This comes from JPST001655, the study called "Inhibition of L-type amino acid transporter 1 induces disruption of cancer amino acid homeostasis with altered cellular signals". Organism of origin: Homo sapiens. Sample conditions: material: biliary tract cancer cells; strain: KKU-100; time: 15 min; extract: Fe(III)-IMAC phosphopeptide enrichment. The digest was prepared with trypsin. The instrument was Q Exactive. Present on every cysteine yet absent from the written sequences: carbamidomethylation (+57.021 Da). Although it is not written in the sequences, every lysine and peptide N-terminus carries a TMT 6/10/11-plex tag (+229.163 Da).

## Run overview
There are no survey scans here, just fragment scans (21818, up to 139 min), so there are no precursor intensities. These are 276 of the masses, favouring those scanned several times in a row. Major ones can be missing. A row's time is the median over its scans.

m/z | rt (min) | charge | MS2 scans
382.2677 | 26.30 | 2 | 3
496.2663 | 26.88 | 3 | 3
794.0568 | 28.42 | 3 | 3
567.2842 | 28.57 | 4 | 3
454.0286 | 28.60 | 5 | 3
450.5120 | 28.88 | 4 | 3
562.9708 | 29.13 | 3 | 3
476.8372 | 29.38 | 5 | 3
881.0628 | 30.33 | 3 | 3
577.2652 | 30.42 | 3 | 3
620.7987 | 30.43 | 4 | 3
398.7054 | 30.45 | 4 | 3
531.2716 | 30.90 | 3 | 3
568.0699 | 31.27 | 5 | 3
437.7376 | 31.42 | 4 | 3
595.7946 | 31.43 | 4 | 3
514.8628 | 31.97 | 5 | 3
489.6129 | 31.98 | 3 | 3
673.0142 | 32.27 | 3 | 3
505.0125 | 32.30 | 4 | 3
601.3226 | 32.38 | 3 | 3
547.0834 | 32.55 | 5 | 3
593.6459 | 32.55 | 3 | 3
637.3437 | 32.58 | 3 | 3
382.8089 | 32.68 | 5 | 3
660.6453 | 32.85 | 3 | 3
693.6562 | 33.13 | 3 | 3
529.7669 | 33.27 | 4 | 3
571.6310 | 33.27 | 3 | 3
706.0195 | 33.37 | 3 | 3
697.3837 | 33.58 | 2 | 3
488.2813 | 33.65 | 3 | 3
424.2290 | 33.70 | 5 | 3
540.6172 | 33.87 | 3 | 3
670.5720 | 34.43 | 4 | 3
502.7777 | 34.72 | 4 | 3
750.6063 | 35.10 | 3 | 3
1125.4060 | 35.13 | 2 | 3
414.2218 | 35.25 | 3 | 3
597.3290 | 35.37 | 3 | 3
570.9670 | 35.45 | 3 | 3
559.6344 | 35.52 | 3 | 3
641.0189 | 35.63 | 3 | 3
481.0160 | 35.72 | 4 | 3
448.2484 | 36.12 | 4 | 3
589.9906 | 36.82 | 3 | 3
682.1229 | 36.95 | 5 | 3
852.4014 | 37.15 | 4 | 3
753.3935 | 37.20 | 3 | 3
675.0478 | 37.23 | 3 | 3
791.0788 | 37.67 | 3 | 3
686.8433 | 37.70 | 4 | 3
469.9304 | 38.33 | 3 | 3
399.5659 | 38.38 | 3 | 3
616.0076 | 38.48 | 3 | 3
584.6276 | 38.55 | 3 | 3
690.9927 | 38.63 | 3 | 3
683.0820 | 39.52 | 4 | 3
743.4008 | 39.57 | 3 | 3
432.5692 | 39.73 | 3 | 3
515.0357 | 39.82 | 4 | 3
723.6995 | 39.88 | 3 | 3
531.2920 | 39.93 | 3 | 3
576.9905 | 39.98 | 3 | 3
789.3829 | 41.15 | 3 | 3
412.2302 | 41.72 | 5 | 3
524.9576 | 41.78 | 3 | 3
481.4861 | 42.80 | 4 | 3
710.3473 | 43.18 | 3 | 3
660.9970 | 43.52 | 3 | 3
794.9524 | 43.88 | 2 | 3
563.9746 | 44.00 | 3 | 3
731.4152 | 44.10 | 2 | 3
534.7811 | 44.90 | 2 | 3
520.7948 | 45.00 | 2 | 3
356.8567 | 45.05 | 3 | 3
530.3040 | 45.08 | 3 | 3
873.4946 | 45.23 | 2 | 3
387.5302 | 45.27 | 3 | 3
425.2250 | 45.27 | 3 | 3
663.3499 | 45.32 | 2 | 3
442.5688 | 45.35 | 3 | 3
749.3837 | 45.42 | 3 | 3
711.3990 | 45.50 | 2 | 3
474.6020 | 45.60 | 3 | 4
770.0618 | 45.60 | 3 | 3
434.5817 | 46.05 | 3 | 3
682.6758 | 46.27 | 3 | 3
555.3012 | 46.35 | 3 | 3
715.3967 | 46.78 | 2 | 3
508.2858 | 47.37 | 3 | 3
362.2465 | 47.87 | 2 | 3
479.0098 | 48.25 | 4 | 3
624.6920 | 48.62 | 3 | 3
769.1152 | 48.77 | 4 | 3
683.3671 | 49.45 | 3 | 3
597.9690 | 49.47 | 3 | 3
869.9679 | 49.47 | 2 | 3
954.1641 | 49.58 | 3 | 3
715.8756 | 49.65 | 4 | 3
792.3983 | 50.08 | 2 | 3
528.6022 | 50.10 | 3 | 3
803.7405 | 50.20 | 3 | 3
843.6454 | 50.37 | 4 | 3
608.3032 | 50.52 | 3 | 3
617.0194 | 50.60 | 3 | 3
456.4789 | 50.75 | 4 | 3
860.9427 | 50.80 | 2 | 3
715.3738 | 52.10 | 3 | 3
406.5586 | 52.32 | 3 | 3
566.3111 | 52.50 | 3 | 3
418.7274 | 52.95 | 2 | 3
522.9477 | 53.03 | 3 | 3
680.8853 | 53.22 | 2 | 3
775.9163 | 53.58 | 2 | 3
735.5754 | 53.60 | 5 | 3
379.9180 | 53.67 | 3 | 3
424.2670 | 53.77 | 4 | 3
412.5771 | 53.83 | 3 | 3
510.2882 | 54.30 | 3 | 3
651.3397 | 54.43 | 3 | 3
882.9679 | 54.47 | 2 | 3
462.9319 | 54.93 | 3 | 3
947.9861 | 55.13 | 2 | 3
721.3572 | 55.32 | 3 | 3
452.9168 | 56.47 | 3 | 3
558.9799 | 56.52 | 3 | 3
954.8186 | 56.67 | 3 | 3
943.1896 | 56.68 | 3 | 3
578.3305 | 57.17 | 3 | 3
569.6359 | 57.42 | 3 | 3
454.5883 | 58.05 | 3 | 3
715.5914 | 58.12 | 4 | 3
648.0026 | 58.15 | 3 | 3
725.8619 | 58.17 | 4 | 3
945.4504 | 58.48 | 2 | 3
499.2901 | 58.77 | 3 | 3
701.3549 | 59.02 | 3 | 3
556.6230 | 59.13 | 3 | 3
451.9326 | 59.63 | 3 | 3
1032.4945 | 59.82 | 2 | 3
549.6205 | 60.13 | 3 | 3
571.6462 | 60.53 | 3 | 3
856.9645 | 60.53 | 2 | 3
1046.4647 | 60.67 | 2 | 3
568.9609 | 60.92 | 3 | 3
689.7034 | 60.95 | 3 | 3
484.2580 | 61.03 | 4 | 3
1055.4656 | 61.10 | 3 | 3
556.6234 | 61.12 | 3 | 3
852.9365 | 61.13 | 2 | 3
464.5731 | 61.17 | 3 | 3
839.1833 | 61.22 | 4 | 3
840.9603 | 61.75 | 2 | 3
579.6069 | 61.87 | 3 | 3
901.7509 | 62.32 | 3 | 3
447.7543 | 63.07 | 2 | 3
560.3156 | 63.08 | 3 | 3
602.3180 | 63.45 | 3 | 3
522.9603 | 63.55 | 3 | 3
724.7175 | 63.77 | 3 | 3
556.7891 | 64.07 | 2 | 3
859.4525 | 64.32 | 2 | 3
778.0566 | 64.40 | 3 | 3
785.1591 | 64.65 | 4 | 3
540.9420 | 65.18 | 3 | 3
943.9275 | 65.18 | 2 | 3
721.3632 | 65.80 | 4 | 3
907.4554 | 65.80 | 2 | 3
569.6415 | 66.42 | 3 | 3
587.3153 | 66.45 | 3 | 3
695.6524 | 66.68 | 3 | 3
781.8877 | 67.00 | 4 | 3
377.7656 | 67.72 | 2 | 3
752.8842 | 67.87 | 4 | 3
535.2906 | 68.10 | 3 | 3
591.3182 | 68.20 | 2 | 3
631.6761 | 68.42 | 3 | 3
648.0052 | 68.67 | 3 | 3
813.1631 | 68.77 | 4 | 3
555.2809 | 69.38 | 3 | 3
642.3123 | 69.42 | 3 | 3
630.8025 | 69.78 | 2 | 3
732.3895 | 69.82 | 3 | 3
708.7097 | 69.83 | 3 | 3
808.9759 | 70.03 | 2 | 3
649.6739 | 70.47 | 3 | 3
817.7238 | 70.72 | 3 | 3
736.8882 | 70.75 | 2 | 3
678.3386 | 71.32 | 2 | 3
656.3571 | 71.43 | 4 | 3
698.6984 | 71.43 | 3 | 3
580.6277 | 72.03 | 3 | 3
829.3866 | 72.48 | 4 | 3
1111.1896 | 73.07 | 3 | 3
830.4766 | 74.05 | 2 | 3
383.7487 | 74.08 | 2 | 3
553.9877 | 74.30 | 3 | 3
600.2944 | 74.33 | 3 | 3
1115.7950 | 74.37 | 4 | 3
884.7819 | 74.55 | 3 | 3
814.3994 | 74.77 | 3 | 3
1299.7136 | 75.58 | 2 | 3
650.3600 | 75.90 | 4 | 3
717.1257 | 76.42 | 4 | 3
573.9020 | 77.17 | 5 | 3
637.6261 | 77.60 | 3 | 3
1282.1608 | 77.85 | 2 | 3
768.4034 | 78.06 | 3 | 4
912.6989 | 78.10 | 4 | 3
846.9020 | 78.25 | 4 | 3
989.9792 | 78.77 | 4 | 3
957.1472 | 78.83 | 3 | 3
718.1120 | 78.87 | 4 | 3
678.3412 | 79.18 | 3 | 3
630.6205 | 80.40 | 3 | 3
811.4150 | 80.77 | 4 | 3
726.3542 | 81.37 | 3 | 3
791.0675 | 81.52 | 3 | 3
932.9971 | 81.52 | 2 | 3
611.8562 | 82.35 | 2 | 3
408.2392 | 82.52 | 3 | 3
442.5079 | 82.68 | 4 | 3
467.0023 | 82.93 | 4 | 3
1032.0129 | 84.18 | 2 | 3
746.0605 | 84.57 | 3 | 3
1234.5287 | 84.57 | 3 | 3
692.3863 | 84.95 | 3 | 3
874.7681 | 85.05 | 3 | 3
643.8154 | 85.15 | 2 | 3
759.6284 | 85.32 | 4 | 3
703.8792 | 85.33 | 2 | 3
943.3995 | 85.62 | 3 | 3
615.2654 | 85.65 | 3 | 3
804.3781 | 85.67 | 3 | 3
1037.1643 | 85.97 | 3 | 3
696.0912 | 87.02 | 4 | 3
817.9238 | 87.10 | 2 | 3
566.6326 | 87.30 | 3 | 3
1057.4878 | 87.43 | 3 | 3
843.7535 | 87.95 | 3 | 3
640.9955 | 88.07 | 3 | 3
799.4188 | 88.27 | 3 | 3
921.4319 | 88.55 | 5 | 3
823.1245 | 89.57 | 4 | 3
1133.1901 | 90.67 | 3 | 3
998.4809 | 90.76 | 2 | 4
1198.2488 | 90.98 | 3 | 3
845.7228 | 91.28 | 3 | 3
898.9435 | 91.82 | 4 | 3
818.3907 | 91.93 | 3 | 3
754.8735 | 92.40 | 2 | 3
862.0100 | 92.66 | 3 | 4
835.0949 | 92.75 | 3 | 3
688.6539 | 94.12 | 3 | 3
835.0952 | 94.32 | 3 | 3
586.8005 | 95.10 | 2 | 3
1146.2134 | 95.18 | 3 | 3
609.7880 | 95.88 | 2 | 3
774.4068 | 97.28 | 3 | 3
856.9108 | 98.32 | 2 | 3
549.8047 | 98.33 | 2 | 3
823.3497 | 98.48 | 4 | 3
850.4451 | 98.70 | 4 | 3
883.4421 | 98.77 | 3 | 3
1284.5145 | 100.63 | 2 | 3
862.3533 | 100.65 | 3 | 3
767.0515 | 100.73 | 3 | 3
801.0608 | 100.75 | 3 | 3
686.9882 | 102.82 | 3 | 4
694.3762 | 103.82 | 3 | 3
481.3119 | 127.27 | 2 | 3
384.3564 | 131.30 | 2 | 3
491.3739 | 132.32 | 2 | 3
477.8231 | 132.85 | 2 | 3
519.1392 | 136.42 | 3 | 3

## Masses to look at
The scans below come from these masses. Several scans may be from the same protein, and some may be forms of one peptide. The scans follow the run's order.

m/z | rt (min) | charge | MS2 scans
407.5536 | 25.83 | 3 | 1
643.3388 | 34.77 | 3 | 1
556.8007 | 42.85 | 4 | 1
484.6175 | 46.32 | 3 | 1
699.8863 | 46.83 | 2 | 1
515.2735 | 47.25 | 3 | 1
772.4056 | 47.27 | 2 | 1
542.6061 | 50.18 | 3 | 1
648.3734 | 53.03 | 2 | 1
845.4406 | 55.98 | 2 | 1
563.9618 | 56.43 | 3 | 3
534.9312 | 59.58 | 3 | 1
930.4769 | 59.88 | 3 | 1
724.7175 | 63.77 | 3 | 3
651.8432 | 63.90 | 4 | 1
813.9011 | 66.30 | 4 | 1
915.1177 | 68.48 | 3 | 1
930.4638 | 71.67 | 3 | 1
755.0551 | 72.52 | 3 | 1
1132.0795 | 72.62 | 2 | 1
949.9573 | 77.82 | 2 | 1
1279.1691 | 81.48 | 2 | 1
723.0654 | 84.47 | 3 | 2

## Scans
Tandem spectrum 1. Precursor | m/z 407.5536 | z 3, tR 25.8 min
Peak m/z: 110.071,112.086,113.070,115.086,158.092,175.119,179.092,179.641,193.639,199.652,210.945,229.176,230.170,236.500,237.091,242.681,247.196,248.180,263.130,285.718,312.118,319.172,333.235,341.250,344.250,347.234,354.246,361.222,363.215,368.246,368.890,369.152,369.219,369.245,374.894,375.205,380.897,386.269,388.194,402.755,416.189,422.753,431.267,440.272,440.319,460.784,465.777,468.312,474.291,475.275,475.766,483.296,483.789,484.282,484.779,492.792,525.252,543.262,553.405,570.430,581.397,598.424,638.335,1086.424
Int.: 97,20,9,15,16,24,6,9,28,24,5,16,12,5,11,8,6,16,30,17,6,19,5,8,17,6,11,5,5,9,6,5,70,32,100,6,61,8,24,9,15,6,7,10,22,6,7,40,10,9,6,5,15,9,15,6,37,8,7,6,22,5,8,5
What it could be:
1. RVLHS[Phospho]GSR (confidence 0.99)
Fragment ions: p-98(3+) 374.89; Imm-H 110.07; b2-17 468.31; y5-98 525.25; y5-98(2+) 263.13; b1(2+) 193.64; y4-98 388.19; y1 175.12; b3-17 581.40; Imm-R-17 112.09; y3 319.17; y1-17 158.09; tag ion 230.17; b4(2+) 368.25; b5-98(2+) 402.76; y6-98 638.34; b1 386.27; b6-98(2+) 431.27; a3 570.43; y5(2+) 312.12; b3 598.42

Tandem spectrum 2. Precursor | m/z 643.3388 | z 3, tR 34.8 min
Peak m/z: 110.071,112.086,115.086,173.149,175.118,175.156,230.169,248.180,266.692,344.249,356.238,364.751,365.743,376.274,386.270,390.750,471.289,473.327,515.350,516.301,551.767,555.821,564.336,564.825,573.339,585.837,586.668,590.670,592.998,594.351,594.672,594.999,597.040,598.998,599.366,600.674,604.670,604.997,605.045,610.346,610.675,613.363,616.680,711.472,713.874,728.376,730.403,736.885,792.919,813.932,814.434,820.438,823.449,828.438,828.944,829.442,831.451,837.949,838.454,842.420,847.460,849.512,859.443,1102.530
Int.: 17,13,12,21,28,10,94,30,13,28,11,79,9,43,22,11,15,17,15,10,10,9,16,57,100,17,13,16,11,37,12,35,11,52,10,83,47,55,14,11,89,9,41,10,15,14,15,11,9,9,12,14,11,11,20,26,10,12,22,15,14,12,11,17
What it could be:
1. RNTEESSS[Phospho]PVRK (confidence 0.85)
2. RNTEES[Phospho]SSPVRK (confidence 0.05)
3. RNTEESS[Phospho]SPVRK (confidence 0.05)
Too few site-determining ions to place the modification firmly.
Fragment ions (first sequence): tag ion 230.17; p-98(3+) 610.68; y4(2+) 364.75; y1 376.27; b1 386.27; b8-98 1102.53; b5-17 842.42; y2-17 515.35; b4 730.40; Imm-R-17 112.09; y2(2+) 266.69; y4-17(2+) 356.24; b5 859.44; y4-17 711.47; a5 831.45; b8-98(2+) 551.77

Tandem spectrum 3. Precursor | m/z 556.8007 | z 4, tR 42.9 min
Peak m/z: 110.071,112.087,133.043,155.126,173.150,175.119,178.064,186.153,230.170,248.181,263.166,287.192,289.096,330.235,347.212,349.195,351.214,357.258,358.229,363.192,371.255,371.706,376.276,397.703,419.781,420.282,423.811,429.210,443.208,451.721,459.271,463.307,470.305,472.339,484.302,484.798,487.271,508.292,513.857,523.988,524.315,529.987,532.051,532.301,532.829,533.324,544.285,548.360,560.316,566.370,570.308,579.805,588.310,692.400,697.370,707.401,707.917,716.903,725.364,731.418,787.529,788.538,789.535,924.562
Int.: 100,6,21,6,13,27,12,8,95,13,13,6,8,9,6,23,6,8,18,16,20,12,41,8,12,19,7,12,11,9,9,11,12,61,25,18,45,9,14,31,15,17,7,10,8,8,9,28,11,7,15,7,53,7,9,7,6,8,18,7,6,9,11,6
What it could be:
1. QETHCQST[Phospho]PLKK (confidence 0.95)
Fragment ions: Imm-H 110.07; tag ion 230.17; y4(2+) 472.34; b2 487.27; y1 376.28; Imm-C(cam) 133.04; b1 358.23; b4(2+) 363.19; b3-18 570.31; y5-98(2+) 513.86; b5(2+) 443.21; p-98(4+) 532.30; a1 330.24; internal CQ 289.10; y3(2+) 423.81

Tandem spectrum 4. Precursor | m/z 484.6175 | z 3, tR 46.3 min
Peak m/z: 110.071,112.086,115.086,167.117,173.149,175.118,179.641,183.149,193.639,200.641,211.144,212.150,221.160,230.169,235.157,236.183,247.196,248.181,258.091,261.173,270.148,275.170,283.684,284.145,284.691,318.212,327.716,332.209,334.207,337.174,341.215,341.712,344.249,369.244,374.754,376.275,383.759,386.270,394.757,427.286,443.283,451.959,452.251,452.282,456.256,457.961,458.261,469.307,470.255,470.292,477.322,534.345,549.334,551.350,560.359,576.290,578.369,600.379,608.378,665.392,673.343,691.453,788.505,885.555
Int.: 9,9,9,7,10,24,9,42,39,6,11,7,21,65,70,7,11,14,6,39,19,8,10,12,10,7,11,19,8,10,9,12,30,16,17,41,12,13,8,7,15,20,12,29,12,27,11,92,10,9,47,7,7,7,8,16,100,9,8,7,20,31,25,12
What it could be:
1. RT[Phospho]PPITTK (confidence 0.99)
Fragment ions: y3 578.37; b2-98 469.31; b2-98(2+) 235.16; tag ion 230.17; y2 477.32; internal PI-28 183.15; y1 376.28; b1(2+) 193.64; y4 691.45; y5 788.51; p-98(3+) 451.96; b4-98(2+) 332.21; y6(2+) 443.28; b1 386.27; y6 885.56; b2(2+) 284.15; internal PI 211.14; b3-98(2+) 283.68; Imm-R-17 112.09; y3-18 560.36; y5(2+) 394.76

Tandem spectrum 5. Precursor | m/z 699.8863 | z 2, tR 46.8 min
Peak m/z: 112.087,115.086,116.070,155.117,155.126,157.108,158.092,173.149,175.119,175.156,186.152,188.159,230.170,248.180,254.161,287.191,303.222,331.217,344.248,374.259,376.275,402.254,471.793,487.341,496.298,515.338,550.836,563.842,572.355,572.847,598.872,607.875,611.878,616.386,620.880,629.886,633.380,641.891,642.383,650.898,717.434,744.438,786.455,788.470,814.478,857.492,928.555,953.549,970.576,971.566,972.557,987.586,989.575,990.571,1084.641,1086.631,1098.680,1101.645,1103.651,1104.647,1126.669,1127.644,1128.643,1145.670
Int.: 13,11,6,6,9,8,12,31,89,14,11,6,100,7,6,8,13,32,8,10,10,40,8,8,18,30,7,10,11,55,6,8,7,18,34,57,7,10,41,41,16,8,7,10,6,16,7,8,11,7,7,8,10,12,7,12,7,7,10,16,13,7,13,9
What it could be:
1. TAITTAS[Phospho]IRR (confidence 0.99)
Fragment ions: tag ion 230.17; y1 175.12; p-98(2+) 650.90; b2 402.25; b1 331.22; b3 515.34; b4 616.39; b7-98 857.49; b5 717.43; a1 303.22; Imm-R-17 112.09; b9-98 1126.67; y1-17 158.09; b8-98 970.58; b9-98(2+) 563.84; a2 374.26; b6 788.47; a3 487.34; y1-18 157.11; y7-98 786.46

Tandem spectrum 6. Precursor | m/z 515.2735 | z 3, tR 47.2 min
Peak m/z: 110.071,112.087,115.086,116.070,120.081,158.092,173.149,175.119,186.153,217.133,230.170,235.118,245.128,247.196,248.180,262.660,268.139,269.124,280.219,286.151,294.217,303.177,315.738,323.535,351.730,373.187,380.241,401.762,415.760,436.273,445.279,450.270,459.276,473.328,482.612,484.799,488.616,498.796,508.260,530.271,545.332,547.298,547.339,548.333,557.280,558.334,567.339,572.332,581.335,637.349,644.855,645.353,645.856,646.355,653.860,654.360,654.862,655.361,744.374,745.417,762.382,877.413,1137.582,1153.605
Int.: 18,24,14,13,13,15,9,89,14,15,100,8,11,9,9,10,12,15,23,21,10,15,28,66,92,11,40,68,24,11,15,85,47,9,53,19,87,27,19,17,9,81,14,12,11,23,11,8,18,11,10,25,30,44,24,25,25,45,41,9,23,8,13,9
What it could be:
1. KDGAS[Phospho]PFQR (confidence 0.99)
Fragment ions: tag ion 230.17; b2(2+) 351.73; y1 175.12; b5-98(2+) 450.27; y4 547.30; p-98(3+) 482.61; y7-98 744.37; b3(2+) 380.24; b6-98(2+) 498.80; Imm-R-17 112.09; b4(2+) 415.76; y2-17 286.15; y4-17 530.27; y1-17 158.09; y2 303.18; Imm-F 120.08; internal PFQ 373.19; b1(2+) 294.22; b7-98(2+) 572.33

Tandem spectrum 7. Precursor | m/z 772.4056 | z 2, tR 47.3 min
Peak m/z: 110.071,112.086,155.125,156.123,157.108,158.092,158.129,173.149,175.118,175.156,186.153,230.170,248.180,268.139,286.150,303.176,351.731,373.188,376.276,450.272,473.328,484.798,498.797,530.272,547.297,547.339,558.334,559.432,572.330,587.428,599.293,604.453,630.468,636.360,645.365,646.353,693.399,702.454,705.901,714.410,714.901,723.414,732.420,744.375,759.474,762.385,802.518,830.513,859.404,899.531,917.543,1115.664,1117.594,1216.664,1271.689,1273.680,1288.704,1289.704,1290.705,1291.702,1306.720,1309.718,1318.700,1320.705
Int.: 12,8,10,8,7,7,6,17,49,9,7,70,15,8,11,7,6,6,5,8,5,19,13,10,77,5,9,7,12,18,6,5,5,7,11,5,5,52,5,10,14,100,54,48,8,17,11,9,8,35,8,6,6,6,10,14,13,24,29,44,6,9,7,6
Same neutral mass as scan 6, in a different charge state and at about the same time. Shared peaks include that scan's y1, y2 and y4.
What it could be:
1. KDGAS[Phospho]PFQR (confidence 0.99)
Fragment ions: p-98(2+) 723.41; y4 547.30; tag ion 230.17; b2 702.45; y1 175.12; y7-98 744.38; b5-98 899.53; b1 587.43; b6-98(2+) 498.80; b7-98(2+) 572.33; a4 802.52; y2-17 286.15; y4-17 530.27; b4 830.51; y8-98 859.40; b5-98(2+) 450.27; Imm-R-17 112.09; b3 759.47; y1-18 157.11; a1 559.43; b8-98(2+) 636.36; y2 303.18; y1-17 158.09; internal PFQ 373.19

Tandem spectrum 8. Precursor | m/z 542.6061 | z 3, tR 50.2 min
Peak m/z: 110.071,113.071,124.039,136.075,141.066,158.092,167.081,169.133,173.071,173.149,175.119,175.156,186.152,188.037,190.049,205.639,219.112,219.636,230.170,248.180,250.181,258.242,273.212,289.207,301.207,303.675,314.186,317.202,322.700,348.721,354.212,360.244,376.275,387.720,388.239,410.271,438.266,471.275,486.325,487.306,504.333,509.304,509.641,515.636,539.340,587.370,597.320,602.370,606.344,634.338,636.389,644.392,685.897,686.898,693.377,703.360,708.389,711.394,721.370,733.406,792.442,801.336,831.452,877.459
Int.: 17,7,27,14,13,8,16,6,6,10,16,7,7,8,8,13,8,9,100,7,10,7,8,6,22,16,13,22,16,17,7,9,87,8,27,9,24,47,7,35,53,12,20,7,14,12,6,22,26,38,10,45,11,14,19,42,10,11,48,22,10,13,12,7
What it could be:
1. SAT[Phospho]YSVGM[Oxidation]QK (confidence 0.98)
Fragment ions: tag ion 230.17; y1 376.28; y2 504.33; b5-98 721.37; b3-98 471.28; y4-64 644.39; b4-98 634.34; y2-17 487.31; b2 388.24; b1 317.20; Imm-Y 136.08; b5-18 801.34; y3-64 587.37; y4 708.39; a2 360.24; y2-18 486.33; b7-98 877.46; a1 289.21

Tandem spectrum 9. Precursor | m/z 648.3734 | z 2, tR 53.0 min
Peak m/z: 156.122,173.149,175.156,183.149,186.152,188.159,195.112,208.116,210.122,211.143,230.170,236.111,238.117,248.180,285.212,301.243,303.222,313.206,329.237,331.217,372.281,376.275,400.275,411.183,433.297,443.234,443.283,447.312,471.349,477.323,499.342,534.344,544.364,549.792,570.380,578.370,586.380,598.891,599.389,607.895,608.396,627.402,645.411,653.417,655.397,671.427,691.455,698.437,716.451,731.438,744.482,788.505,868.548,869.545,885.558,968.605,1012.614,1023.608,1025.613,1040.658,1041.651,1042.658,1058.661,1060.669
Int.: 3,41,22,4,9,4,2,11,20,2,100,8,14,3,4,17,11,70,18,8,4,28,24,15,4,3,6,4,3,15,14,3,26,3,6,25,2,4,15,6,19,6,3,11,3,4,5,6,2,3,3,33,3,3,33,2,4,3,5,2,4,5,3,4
Against scan 4, this peptide measures about 156.10 Da lighter. Shared peaks include scan 4's y1, y2, y3, y4, y5, y6 and y6(2+).
What it could be:
1. T[Phospho]PPITTK (confidence 0.99)
Fragment ions: tag ion 230.17; y5 788.51; y6 885.56; y1 376.28; y3 578.37; b1 411.18; p-98(2+) 599.39; y2 477.32; y6(2+) 443.28; y4 691.46

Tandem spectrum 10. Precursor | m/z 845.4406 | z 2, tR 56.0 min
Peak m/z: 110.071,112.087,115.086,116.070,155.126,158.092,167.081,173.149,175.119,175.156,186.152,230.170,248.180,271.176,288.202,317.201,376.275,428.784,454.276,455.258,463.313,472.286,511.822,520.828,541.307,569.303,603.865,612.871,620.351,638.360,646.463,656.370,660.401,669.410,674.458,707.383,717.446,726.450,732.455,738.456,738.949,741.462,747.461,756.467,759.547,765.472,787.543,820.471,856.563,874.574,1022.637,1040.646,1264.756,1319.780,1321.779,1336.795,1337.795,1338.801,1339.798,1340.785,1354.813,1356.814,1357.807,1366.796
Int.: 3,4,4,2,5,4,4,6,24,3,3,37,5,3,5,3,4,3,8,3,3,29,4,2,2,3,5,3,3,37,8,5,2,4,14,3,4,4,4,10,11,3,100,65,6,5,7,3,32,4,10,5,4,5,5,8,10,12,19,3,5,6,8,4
What it could be:
1. SKLS[Phospho]PS[Phospho]PSLR (confidence 0.90)
2. SKLS[Phospho]PSPS[Phospho]LR (confidence 0.05)
Too few site-determining ions to place the modification firmly.
Fragment ions (first sequence): y6-98 638.36; tag ion 230.17; b4-98 856.56; y4 472.29; y1 175.12; b2 674.46; y4-18 454.28; a2 646.46; b3 787.54; a3 759.55; y2 288.20; y1-17 158.09; Imm-R-17 112.09; y2-17 271.18; y4-17 455.26; b1 317.20; y5-98 541.31

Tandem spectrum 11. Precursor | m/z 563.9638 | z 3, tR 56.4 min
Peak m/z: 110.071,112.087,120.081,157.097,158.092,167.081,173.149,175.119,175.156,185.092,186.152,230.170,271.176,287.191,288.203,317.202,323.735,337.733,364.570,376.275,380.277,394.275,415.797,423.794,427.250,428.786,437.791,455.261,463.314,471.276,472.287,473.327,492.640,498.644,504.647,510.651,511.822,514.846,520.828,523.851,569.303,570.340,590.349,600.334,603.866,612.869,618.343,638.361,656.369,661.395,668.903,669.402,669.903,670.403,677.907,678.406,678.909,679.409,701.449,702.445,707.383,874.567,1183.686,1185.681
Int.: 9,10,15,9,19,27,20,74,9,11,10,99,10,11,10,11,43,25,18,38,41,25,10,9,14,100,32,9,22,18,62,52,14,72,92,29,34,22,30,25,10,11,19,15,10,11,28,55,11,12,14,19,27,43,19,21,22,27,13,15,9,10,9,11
The same neutral mass as scan 10, in a different charge state and at about the same time. Shared peaks include scan 10's b1, y1, y2 and y4.
What it could be:
1. SKLS[Phospho]PS[Phospho]PSLR (confidence 0.99)
Fragment ions: b4-98(2+) 428.79; tag ion 230.17; y1 175.12; y4 472.29; y6-98 638.36; b2(2+) 337.73; b3(2+) 394.28; y1-17 158.09; b1 317.20; y2 288.20; y2-17 271.18; Imm-R-17 112.09; y4-17 455.26

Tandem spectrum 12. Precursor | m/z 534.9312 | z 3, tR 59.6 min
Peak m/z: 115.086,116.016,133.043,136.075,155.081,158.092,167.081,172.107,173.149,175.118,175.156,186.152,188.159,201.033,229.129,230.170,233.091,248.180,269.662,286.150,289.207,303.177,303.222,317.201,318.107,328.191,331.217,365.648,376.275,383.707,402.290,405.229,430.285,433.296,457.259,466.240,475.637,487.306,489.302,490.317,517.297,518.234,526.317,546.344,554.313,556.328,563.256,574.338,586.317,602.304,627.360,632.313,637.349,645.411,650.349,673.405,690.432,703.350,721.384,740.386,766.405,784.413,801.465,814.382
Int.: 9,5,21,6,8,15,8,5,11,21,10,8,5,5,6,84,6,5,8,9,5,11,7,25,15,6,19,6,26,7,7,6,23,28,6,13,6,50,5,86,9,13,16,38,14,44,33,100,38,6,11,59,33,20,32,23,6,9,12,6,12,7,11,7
What it could be:
1. TWS[Phospho]PTACGGK (confidence 0.95)
Fragment ions: y3 490.32; tag ion 230.17; b3-98 586.32; y4 650.35; y2 433.30; y1 376.28; Imm-C(cam) 133.04; b1 331.22; y5 721.38; b2 517.30; b5-98 784.41; a1 303.22; a2 489.30
Another precursor seems to contribute: SLGSVQAPS[Phospho]YGAR/3 at m/z 534.60, with y1 175.12; y3 303.18; b2 430.29; y4 466.24; b3 487.31; b4 574.34; b5 673.41; b6 801.47

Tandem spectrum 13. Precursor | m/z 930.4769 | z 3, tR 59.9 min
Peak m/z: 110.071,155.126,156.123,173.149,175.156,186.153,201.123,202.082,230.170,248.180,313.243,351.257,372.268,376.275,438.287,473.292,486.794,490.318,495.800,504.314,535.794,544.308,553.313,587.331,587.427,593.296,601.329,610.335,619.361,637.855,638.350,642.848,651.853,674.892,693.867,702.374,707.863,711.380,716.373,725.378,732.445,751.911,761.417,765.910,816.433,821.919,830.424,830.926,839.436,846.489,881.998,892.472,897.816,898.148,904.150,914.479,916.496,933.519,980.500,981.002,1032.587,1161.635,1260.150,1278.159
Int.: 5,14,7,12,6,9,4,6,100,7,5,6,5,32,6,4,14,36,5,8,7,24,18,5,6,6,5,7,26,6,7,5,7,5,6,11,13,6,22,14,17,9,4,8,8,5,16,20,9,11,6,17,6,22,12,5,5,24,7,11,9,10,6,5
What it could be:
1. KRCS[Phospho]DNTEVEVSNLENK (confidence 0.90)
2. KRCSDNT[Phospho]EVEVSNLENK (confidence 0.05)
Too few site-determining ions to place the modification firmly.
Fragment ions (first sequence): tag ion 230.17; y2 490.32; y1 376.28; y3 619.36; b5-98(2+) 544.31; y6 933.52; b8-98(2+) 716.37; b10-98(2+) 13C 830.93; y4 732.45; b10-98(2+) 830.42; b4-98(2+) 486.79; y5 846.49; b13-98(2+) 13C 981.00; y8 1161.64; y7 1032.59; b9-98(2+) 765.91; b13-98(2+) 980.50; b7-98(2+) 651.85; p-98(3+) 897.82; b1 587.43; b5(2+) 593.30; internal SN 202.08; b2(2+) 372.27; y6-17 916.50; b6-98(2+) 601.33; y2-17 473.29

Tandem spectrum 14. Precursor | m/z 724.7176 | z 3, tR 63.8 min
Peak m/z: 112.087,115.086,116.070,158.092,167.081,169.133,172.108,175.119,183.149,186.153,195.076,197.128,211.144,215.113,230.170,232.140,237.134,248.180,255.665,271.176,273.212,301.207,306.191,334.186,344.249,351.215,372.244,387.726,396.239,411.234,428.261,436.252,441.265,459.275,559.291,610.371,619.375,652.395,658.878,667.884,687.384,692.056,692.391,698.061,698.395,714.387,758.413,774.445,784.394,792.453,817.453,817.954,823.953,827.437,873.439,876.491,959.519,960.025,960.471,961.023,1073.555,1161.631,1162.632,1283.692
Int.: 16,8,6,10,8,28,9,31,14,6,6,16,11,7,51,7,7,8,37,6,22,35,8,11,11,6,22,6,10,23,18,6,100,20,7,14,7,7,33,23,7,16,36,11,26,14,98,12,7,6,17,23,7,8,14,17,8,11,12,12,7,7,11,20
What it could be:
1. AASPPRPLLS[Phospho]N[Deamidated]ASATPVGR (confidence 0.90)
Fragment ions: b3-18 441.27; y8 758.41; tag ion 230.17; p-98(3+) 13C 692.39; b1 301.21; b11-98(2+) 658.88; y1 175.12; internal PV-28 169.13; y4-17 411.23; a1 273.21; b2 372.24; b3 459.28; y4 428.26; Imm-R-17 112.09; p-98(3+) 692.06; internal PV 197.13; internal PL-28 183.15; y9 873.44; a2 344.25; internal PL 211.14; b6-18(2+) 396.24; y1-17 158.09; y2-17 215.11; y2 232.14; b15-98(2+) 823.95; internal PPR 351.22; b6-17 792.45

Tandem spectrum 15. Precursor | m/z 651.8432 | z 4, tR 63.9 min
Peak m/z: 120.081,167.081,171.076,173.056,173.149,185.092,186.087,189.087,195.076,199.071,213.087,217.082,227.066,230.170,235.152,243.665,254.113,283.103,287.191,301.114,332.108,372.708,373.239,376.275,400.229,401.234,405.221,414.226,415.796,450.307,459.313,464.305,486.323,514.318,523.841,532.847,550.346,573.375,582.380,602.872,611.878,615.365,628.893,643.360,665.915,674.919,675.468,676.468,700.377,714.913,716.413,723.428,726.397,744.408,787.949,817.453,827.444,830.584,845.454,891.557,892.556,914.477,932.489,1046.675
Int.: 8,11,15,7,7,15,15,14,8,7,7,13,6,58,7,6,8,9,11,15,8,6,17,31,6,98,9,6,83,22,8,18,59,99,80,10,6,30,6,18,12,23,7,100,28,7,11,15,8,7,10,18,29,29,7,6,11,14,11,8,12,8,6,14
What it could be:
1. GNIETTSEDGQVFS[Phospho]PKK (confidence 0.99)
Fragment ions: b4 643.36; b3 514.32; b2 401.23; y3(2+) 415.80; y5-98(2+) 523.84; a3 486.32; tag ion 230.17; y1 376.28; y6-98(2+) 573.38; b5 744.41; b5-18 726.40; y8-98(2+) 665.92; a4 615.37; y4-98(2+) 450.31; y9-98(2+) 723.43; a2 373.24; internal TS-18 171.08; internal GQ 186.09; internal DGQ 301.11; y3 830.58; internal TS 189.09; y5-98 1046.68; internal SE 217.08; b1 287.19; b6 845.45; b6-18 827.44; a5 716.41; Imm-F 120.08; b7-18 914.48; internal SED 332.11; internal DG 173.06; internal SE-18 199.07; y10-98(2+) 787.95; b7 932.49

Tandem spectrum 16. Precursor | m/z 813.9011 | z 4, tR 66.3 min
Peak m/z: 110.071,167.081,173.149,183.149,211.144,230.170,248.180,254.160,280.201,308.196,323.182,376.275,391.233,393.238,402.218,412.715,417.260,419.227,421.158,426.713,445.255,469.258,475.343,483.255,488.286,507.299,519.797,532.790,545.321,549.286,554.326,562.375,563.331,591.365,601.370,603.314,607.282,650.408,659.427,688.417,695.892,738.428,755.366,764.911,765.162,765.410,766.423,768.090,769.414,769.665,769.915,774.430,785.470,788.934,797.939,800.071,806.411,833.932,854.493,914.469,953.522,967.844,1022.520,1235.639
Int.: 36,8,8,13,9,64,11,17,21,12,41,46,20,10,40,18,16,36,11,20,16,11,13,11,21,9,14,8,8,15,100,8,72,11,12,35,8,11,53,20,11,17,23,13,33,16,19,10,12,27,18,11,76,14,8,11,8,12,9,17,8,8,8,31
What it could be:
1. GDFHS[Phospho]PIVLGRPPNTEDRES[Phospho]PSVK (confidence 0.98)
Fragment ions: tag ion 230.17; y4 659.43; y1 376.28; b2 402.22; Imm-H 110.07; b5-98 755.37; b6-98(2+) 426.71; b3 549.29; y2 475.34; y13-98(2+) 833.93; b11-98(2+) 695.89; b7-98(2+) 483.26; y7-98(2+) 507.30; b17-98(2+) 1022.52; b8-98(2+) 532.79; y3 562.38

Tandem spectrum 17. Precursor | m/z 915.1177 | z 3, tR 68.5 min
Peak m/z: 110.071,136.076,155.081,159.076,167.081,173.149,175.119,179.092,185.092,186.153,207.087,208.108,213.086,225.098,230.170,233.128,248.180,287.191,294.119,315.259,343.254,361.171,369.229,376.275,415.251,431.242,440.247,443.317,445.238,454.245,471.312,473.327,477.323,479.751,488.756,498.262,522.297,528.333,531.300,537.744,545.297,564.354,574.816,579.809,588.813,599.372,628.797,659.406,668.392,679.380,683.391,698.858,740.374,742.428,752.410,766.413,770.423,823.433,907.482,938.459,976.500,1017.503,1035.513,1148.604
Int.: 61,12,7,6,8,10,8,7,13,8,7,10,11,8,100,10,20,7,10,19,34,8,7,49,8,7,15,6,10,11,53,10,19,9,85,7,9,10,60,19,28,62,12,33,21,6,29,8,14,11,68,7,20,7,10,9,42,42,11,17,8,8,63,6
What it could be:
1. IQPDSHS[Phospho]LSYGTLPDGSDSTK (confidence 0.90)
Fragment ions: tag ion 230.17; b7-98(2+) 488.76; b4 683.39; y8 1035.51; y3 564.35; Imm-H 110.07; b2 471.31; y1 376.28; b5 770.42; y6 823.43; b1 343.25; b9-18(2+) 628.80; b8-98(2+) 545.30; b9-98(2+) 588.81; y2 477.32; b7(2+) 537.74; a1 315.26; y7 938.46; internal PD-28 185.09; Imm-Y 136.08; y4 679.38; internal PD 213.09; b6(2+) 454.25; b6 907.48; b6-18(2+) 445.24; b5-18 752.41; y5 766.41; y8-18 1017.50; internal SH 225.10; b7-98 976.50; internal SH-18 207.09; b11-98(2+) 698.86; a5 742.43; internal GT 159.08; a2 443.32; y9 1148.60

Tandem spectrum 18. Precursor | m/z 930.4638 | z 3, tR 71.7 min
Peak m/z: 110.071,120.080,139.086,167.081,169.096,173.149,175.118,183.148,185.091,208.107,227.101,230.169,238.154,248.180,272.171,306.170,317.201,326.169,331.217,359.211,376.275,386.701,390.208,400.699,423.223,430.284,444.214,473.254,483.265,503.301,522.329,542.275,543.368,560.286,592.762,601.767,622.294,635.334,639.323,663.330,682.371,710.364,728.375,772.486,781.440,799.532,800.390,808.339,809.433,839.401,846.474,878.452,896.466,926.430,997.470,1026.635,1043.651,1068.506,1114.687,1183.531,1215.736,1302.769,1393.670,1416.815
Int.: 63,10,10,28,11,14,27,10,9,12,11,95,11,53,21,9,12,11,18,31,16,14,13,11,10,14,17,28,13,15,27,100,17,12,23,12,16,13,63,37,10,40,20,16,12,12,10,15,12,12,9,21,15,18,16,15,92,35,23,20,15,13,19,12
What it could be:
1. ENSPAVS[Phospho]PTT[Phospho]NSTAPFGLKPR (confidence 0.35)
2. ENSPAVS[Phospho]PT[Phospho]TNSTAPFGLKPR (confidence 0.35)
3. ENS[Phospho]PAVSPT[Phospho]TNSTAPFGLKPR (confidence 0.10)
4. ENS[Phospho]PAVSPTT[Phospho]NSTAPFGLKPR (confidence 0.10)
Too few site-determining ions to place the modification firmly.
Fragment ions (first sequence): b3-18 542.28; tag ion 230.17; y7 1043.65; b4-18 639.32; b5-18 710.36; b1 359.21; b2 473.25; internal SP-18 167.08; y7(2+) 522.33; y1 175.12; y8 1114.69; y2 272.17; b5 728.38; a1 331.22; internal PFGLK 772.49; y9 1215.74; b7-98 896.47; y7-17 1026.64; y10 1302.77; y5 799.53; b3 560.29; y11 1416.82; b6-18 809.43; internal PA 169.10; Imm-F 120.08; internal SP 185.09

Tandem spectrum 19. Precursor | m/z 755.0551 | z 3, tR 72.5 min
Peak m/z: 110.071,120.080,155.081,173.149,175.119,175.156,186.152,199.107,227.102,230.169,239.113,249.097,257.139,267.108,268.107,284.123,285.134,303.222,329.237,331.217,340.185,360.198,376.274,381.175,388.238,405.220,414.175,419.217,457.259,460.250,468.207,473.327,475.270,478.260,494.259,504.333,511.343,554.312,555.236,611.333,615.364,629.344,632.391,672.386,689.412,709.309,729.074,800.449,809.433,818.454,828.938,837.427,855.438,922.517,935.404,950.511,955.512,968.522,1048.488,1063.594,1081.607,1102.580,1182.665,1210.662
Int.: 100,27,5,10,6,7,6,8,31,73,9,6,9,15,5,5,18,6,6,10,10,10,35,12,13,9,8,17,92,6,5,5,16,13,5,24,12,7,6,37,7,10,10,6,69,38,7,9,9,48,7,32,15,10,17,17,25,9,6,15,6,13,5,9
What it could be:
1. TGS[Phospho]PGPELLFHEGQQK (confidence 0.99)
Fragment ions: Imm-H 110.07; b3-98 457.26; tag ion 230.17; y4 689.41; y5 818.45; b5 709.31; b5-98 611.33; y1 376.27; b7-98 837.43; internal PE 227.10; Imm-F 120.08; y6 955.51; y2 504.33; internal FH 285.13; b7 935.40; b8-98 950.51; internal HE 267.11; b9-98 1063.59; y6(2+) 478.26; b2 388.24; y7 1102.58; internal PGPE 381.18; b1 331.22; internal PEL 340.19; y3 632.39; internal HE-28 239.11; y5-18 800.45; b10-98 1210.66; internal FH-28 257.14; internal PE-28 199.11; internal FHE 414.18; y3-17 615.36; b4-98 554.31; y4-17 672.39; b3 555.24; internal HE-18 249.10; b8 1048.49; a1 303.22; internal GPE 284.12; internal PGPEL 494.26; internal PG 155.08

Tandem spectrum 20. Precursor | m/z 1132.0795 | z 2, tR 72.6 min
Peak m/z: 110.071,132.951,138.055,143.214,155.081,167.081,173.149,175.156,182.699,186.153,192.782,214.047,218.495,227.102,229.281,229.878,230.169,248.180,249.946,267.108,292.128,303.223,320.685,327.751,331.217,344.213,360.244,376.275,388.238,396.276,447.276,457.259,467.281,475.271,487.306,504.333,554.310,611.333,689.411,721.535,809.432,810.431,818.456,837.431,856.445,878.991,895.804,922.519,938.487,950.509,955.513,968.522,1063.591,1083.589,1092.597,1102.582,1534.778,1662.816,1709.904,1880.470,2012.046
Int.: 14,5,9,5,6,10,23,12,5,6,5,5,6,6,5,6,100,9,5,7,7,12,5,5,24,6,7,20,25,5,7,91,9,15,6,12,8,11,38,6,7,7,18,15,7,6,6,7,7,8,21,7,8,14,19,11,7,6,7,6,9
The same neutral mass as scan 19, in a different charge state and at about the same time. Shared peaks include scan 19's b1, b2, y1, y2, y4, y5, y6 and y7.
What it could be:
1. TGS[Phospho]PGPELLFHEGQQK (confidence 0.99)
Fragment ions: tag ion 230.17; b3-98 457.26; y4 689.41; b2 388.24; b1 331.22; y6 955.51; y1 376.28; y5 818.46; b7-98 837.43; Imm-H 110.07; y2 504.33; a1 303.22; y7 1102.58; b5-98 611.33; b8-98 950.51; b9-98 1063.59; b4-98 554.31; y6-17 938.49; internal HE 267.11; a2 360.24; y2-17 487.31; internal PE 227.10; internal PG 155.08

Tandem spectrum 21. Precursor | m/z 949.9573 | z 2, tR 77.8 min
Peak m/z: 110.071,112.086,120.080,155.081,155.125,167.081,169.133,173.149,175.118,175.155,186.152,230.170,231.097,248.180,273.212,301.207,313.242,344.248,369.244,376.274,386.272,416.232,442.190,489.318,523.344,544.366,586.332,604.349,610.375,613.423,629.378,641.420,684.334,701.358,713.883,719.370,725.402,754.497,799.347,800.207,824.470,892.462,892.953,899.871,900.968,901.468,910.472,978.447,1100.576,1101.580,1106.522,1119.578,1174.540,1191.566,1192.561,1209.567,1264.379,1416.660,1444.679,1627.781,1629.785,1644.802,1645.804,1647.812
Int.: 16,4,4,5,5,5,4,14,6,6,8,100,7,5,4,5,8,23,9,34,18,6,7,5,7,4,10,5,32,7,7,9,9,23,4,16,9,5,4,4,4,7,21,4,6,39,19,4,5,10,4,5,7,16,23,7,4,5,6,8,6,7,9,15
What it could be:
1. RMS[Phospho]DEFVDSFK (confidence 0.99)
Fragment ions: tag ion 230.17; y1 376.27; y3 610.38; b4-98 701.36; b8-98 13C 1192.56; b1 386.27; b8-98 1191.57; b3-98 586.33; y4 725.40; y2 523.34; p-98(2+) 900.97; a2 489.32; y7 1100.58; Imm-F 120.08; y5 824.47; Imm-R-17 112.09

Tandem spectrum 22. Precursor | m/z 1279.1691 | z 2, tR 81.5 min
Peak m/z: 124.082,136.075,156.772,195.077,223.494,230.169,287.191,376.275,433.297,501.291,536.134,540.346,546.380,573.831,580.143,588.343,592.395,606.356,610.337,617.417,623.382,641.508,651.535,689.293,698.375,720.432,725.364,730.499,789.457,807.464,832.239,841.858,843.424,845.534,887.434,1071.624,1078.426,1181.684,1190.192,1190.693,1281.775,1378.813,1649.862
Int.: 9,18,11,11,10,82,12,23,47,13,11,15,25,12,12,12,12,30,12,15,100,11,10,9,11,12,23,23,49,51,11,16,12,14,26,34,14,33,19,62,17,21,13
What it could be:
1. GPRT[Phospho]PS[Phospho]PPPPIPEDIALGK (confidence 0.99)
Fragment ions: b4-98 623.38; tag ion 230.17; y2 433.30; y8 1071.62; b6-98 887.43; y3 546.38; y1 376.28; y5 730.50; y11 1378.81; b3 540.35; y4 617.42; y6 845.53; b1 287.19; b5-98 720.43

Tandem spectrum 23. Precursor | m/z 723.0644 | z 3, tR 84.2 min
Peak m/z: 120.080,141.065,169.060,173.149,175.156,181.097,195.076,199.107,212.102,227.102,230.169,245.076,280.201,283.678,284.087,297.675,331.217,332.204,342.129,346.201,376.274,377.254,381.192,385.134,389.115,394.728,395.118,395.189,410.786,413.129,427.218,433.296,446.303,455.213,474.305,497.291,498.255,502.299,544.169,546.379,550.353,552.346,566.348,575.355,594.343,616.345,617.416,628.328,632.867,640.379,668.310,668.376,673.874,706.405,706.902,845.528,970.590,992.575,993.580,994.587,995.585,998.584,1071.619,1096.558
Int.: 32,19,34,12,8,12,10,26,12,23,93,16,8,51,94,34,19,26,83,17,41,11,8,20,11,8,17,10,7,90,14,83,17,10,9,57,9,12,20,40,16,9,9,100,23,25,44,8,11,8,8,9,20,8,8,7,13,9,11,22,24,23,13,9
Compared with scan 22, the neutral mass is about 390.15 Da lighter. Recurring here: scan 22's y1, y2, y3, y4, y6 and y8.
What it could be:
1. TPS[Phospho]PPPPIPEDIALGK (confidence 0.99)
Fragment ions: tag ion 230.17; internal PED 342.13; y2 433.30; b3-98 497.29; y4 617.42; y1 376.27; y3 546.38; b4-98 594.34; b8-98 998.58; b1 331.22; y8 1071.62; internal PPPPI 502.30; y10-17(2+) 632.87; internal IPED 455.21; b8 1096.56; y6 845.53

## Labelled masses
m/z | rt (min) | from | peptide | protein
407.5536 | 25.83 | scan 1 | RVLHS[Phospho]GSR | ZC3H13
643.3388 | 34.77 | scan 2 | RNTEESSS[Phospho]PVRK (site uncertain) | ZC3H13
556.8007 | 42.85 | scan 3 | QETHCQST[Phospho]PLKK | ANLN
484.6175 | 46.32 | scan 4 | RT[Phospho]PPITTK | ZC3H13
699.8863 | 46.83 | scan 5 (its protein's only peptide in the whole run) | TAITTAS[Phospho]IRR | HYCC2 (rests on one peptide)
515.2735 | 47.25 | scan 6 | KDGAS[Phospho]PFQR | KMT2C
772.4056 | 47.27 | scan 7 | KDGAS[Phospho]PFQR | KMT2C
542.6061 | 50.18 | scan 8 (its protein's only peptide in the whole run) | SAT[Phospho]YSVGM[Oxidation]QK | RHPN2P1 (or a close relative) (rests on one peptide)
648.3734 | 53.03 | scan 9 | T[Phospho]PPITTK | ZC3H13
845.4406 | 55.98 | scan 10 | SKLS[Phospho]PS[Phospho]PSLR (site uncertain) | ZC3H13
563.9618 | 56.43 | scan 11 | SKLS[Phospho]PS[Phospho]PSLR | ZC3H13
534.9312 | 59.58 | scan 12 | TWS[Phospho]PTACGGK | SHB
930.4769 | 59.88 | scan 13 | KRCS[Phospho]DNTEVEVSNLENK (site uncertain) | ANLN
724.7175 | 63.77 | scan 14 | AASPPRPLLS[Phospho]N[Deamidated]ASATPVGR | ANLN
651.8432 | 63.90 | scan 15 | GNIETTSEDGQVFS[Phospho]PKK | ZC3H13
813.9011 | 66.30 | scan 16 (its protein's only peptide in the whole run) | GDFHS[Phospho]PIVLGRPPNTEDRES[Phospho]PSVK | MEF2A (rests on one peptide)
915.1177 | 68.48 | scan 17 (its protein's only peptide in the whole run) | IQPDSHS[Phospho]LSYGTLPDGSDSTK | NIPAL2 (rests on one peptide)
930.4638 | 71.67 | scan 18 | ENSPAVS[Phospho]PTT[Phospho]NSTAPFGLKPR (site uncertain) | LRCH1
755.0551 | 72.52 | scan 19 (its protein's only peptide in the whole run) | TGS[Phospho]PGPELLFHEGQQK | ZMYM3 (rests on one peptide)
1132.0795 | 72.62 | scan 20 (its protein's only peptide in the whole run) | TGS[Phospho]PGPELLFHEGQQK | ZMYM3 (rests on one peptide)
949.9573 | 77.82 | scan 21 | RMS[Phospho]DEFVDSFK | BAD
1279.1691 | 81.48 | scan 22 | GPRT[Phospho]PS[Phospho]PPPPIPEDIALGK | ZC3H13
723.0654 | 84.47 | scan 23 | TPS[Phospho]PPPPIPEDIALGK | ZC3H13

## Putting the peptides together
- Scans 1, 2, 4, 9, 10, 11, 15, 22 and 23: 8 peptides of Zinc finger CCCH domain-containing protein 13 (ZC3H13, Q5T200). These scans cover residues 103-114, 204-213, 260-278, 980-996, 1032-1039 and 1226-1233 of its 1668 residues.
- Scans 3, 13 and 14: 3 peptides of Anillin (ANLN, Q9NQW6). These scans cover residues 69-85, 180-198 and 465-476 of its 1124 residues.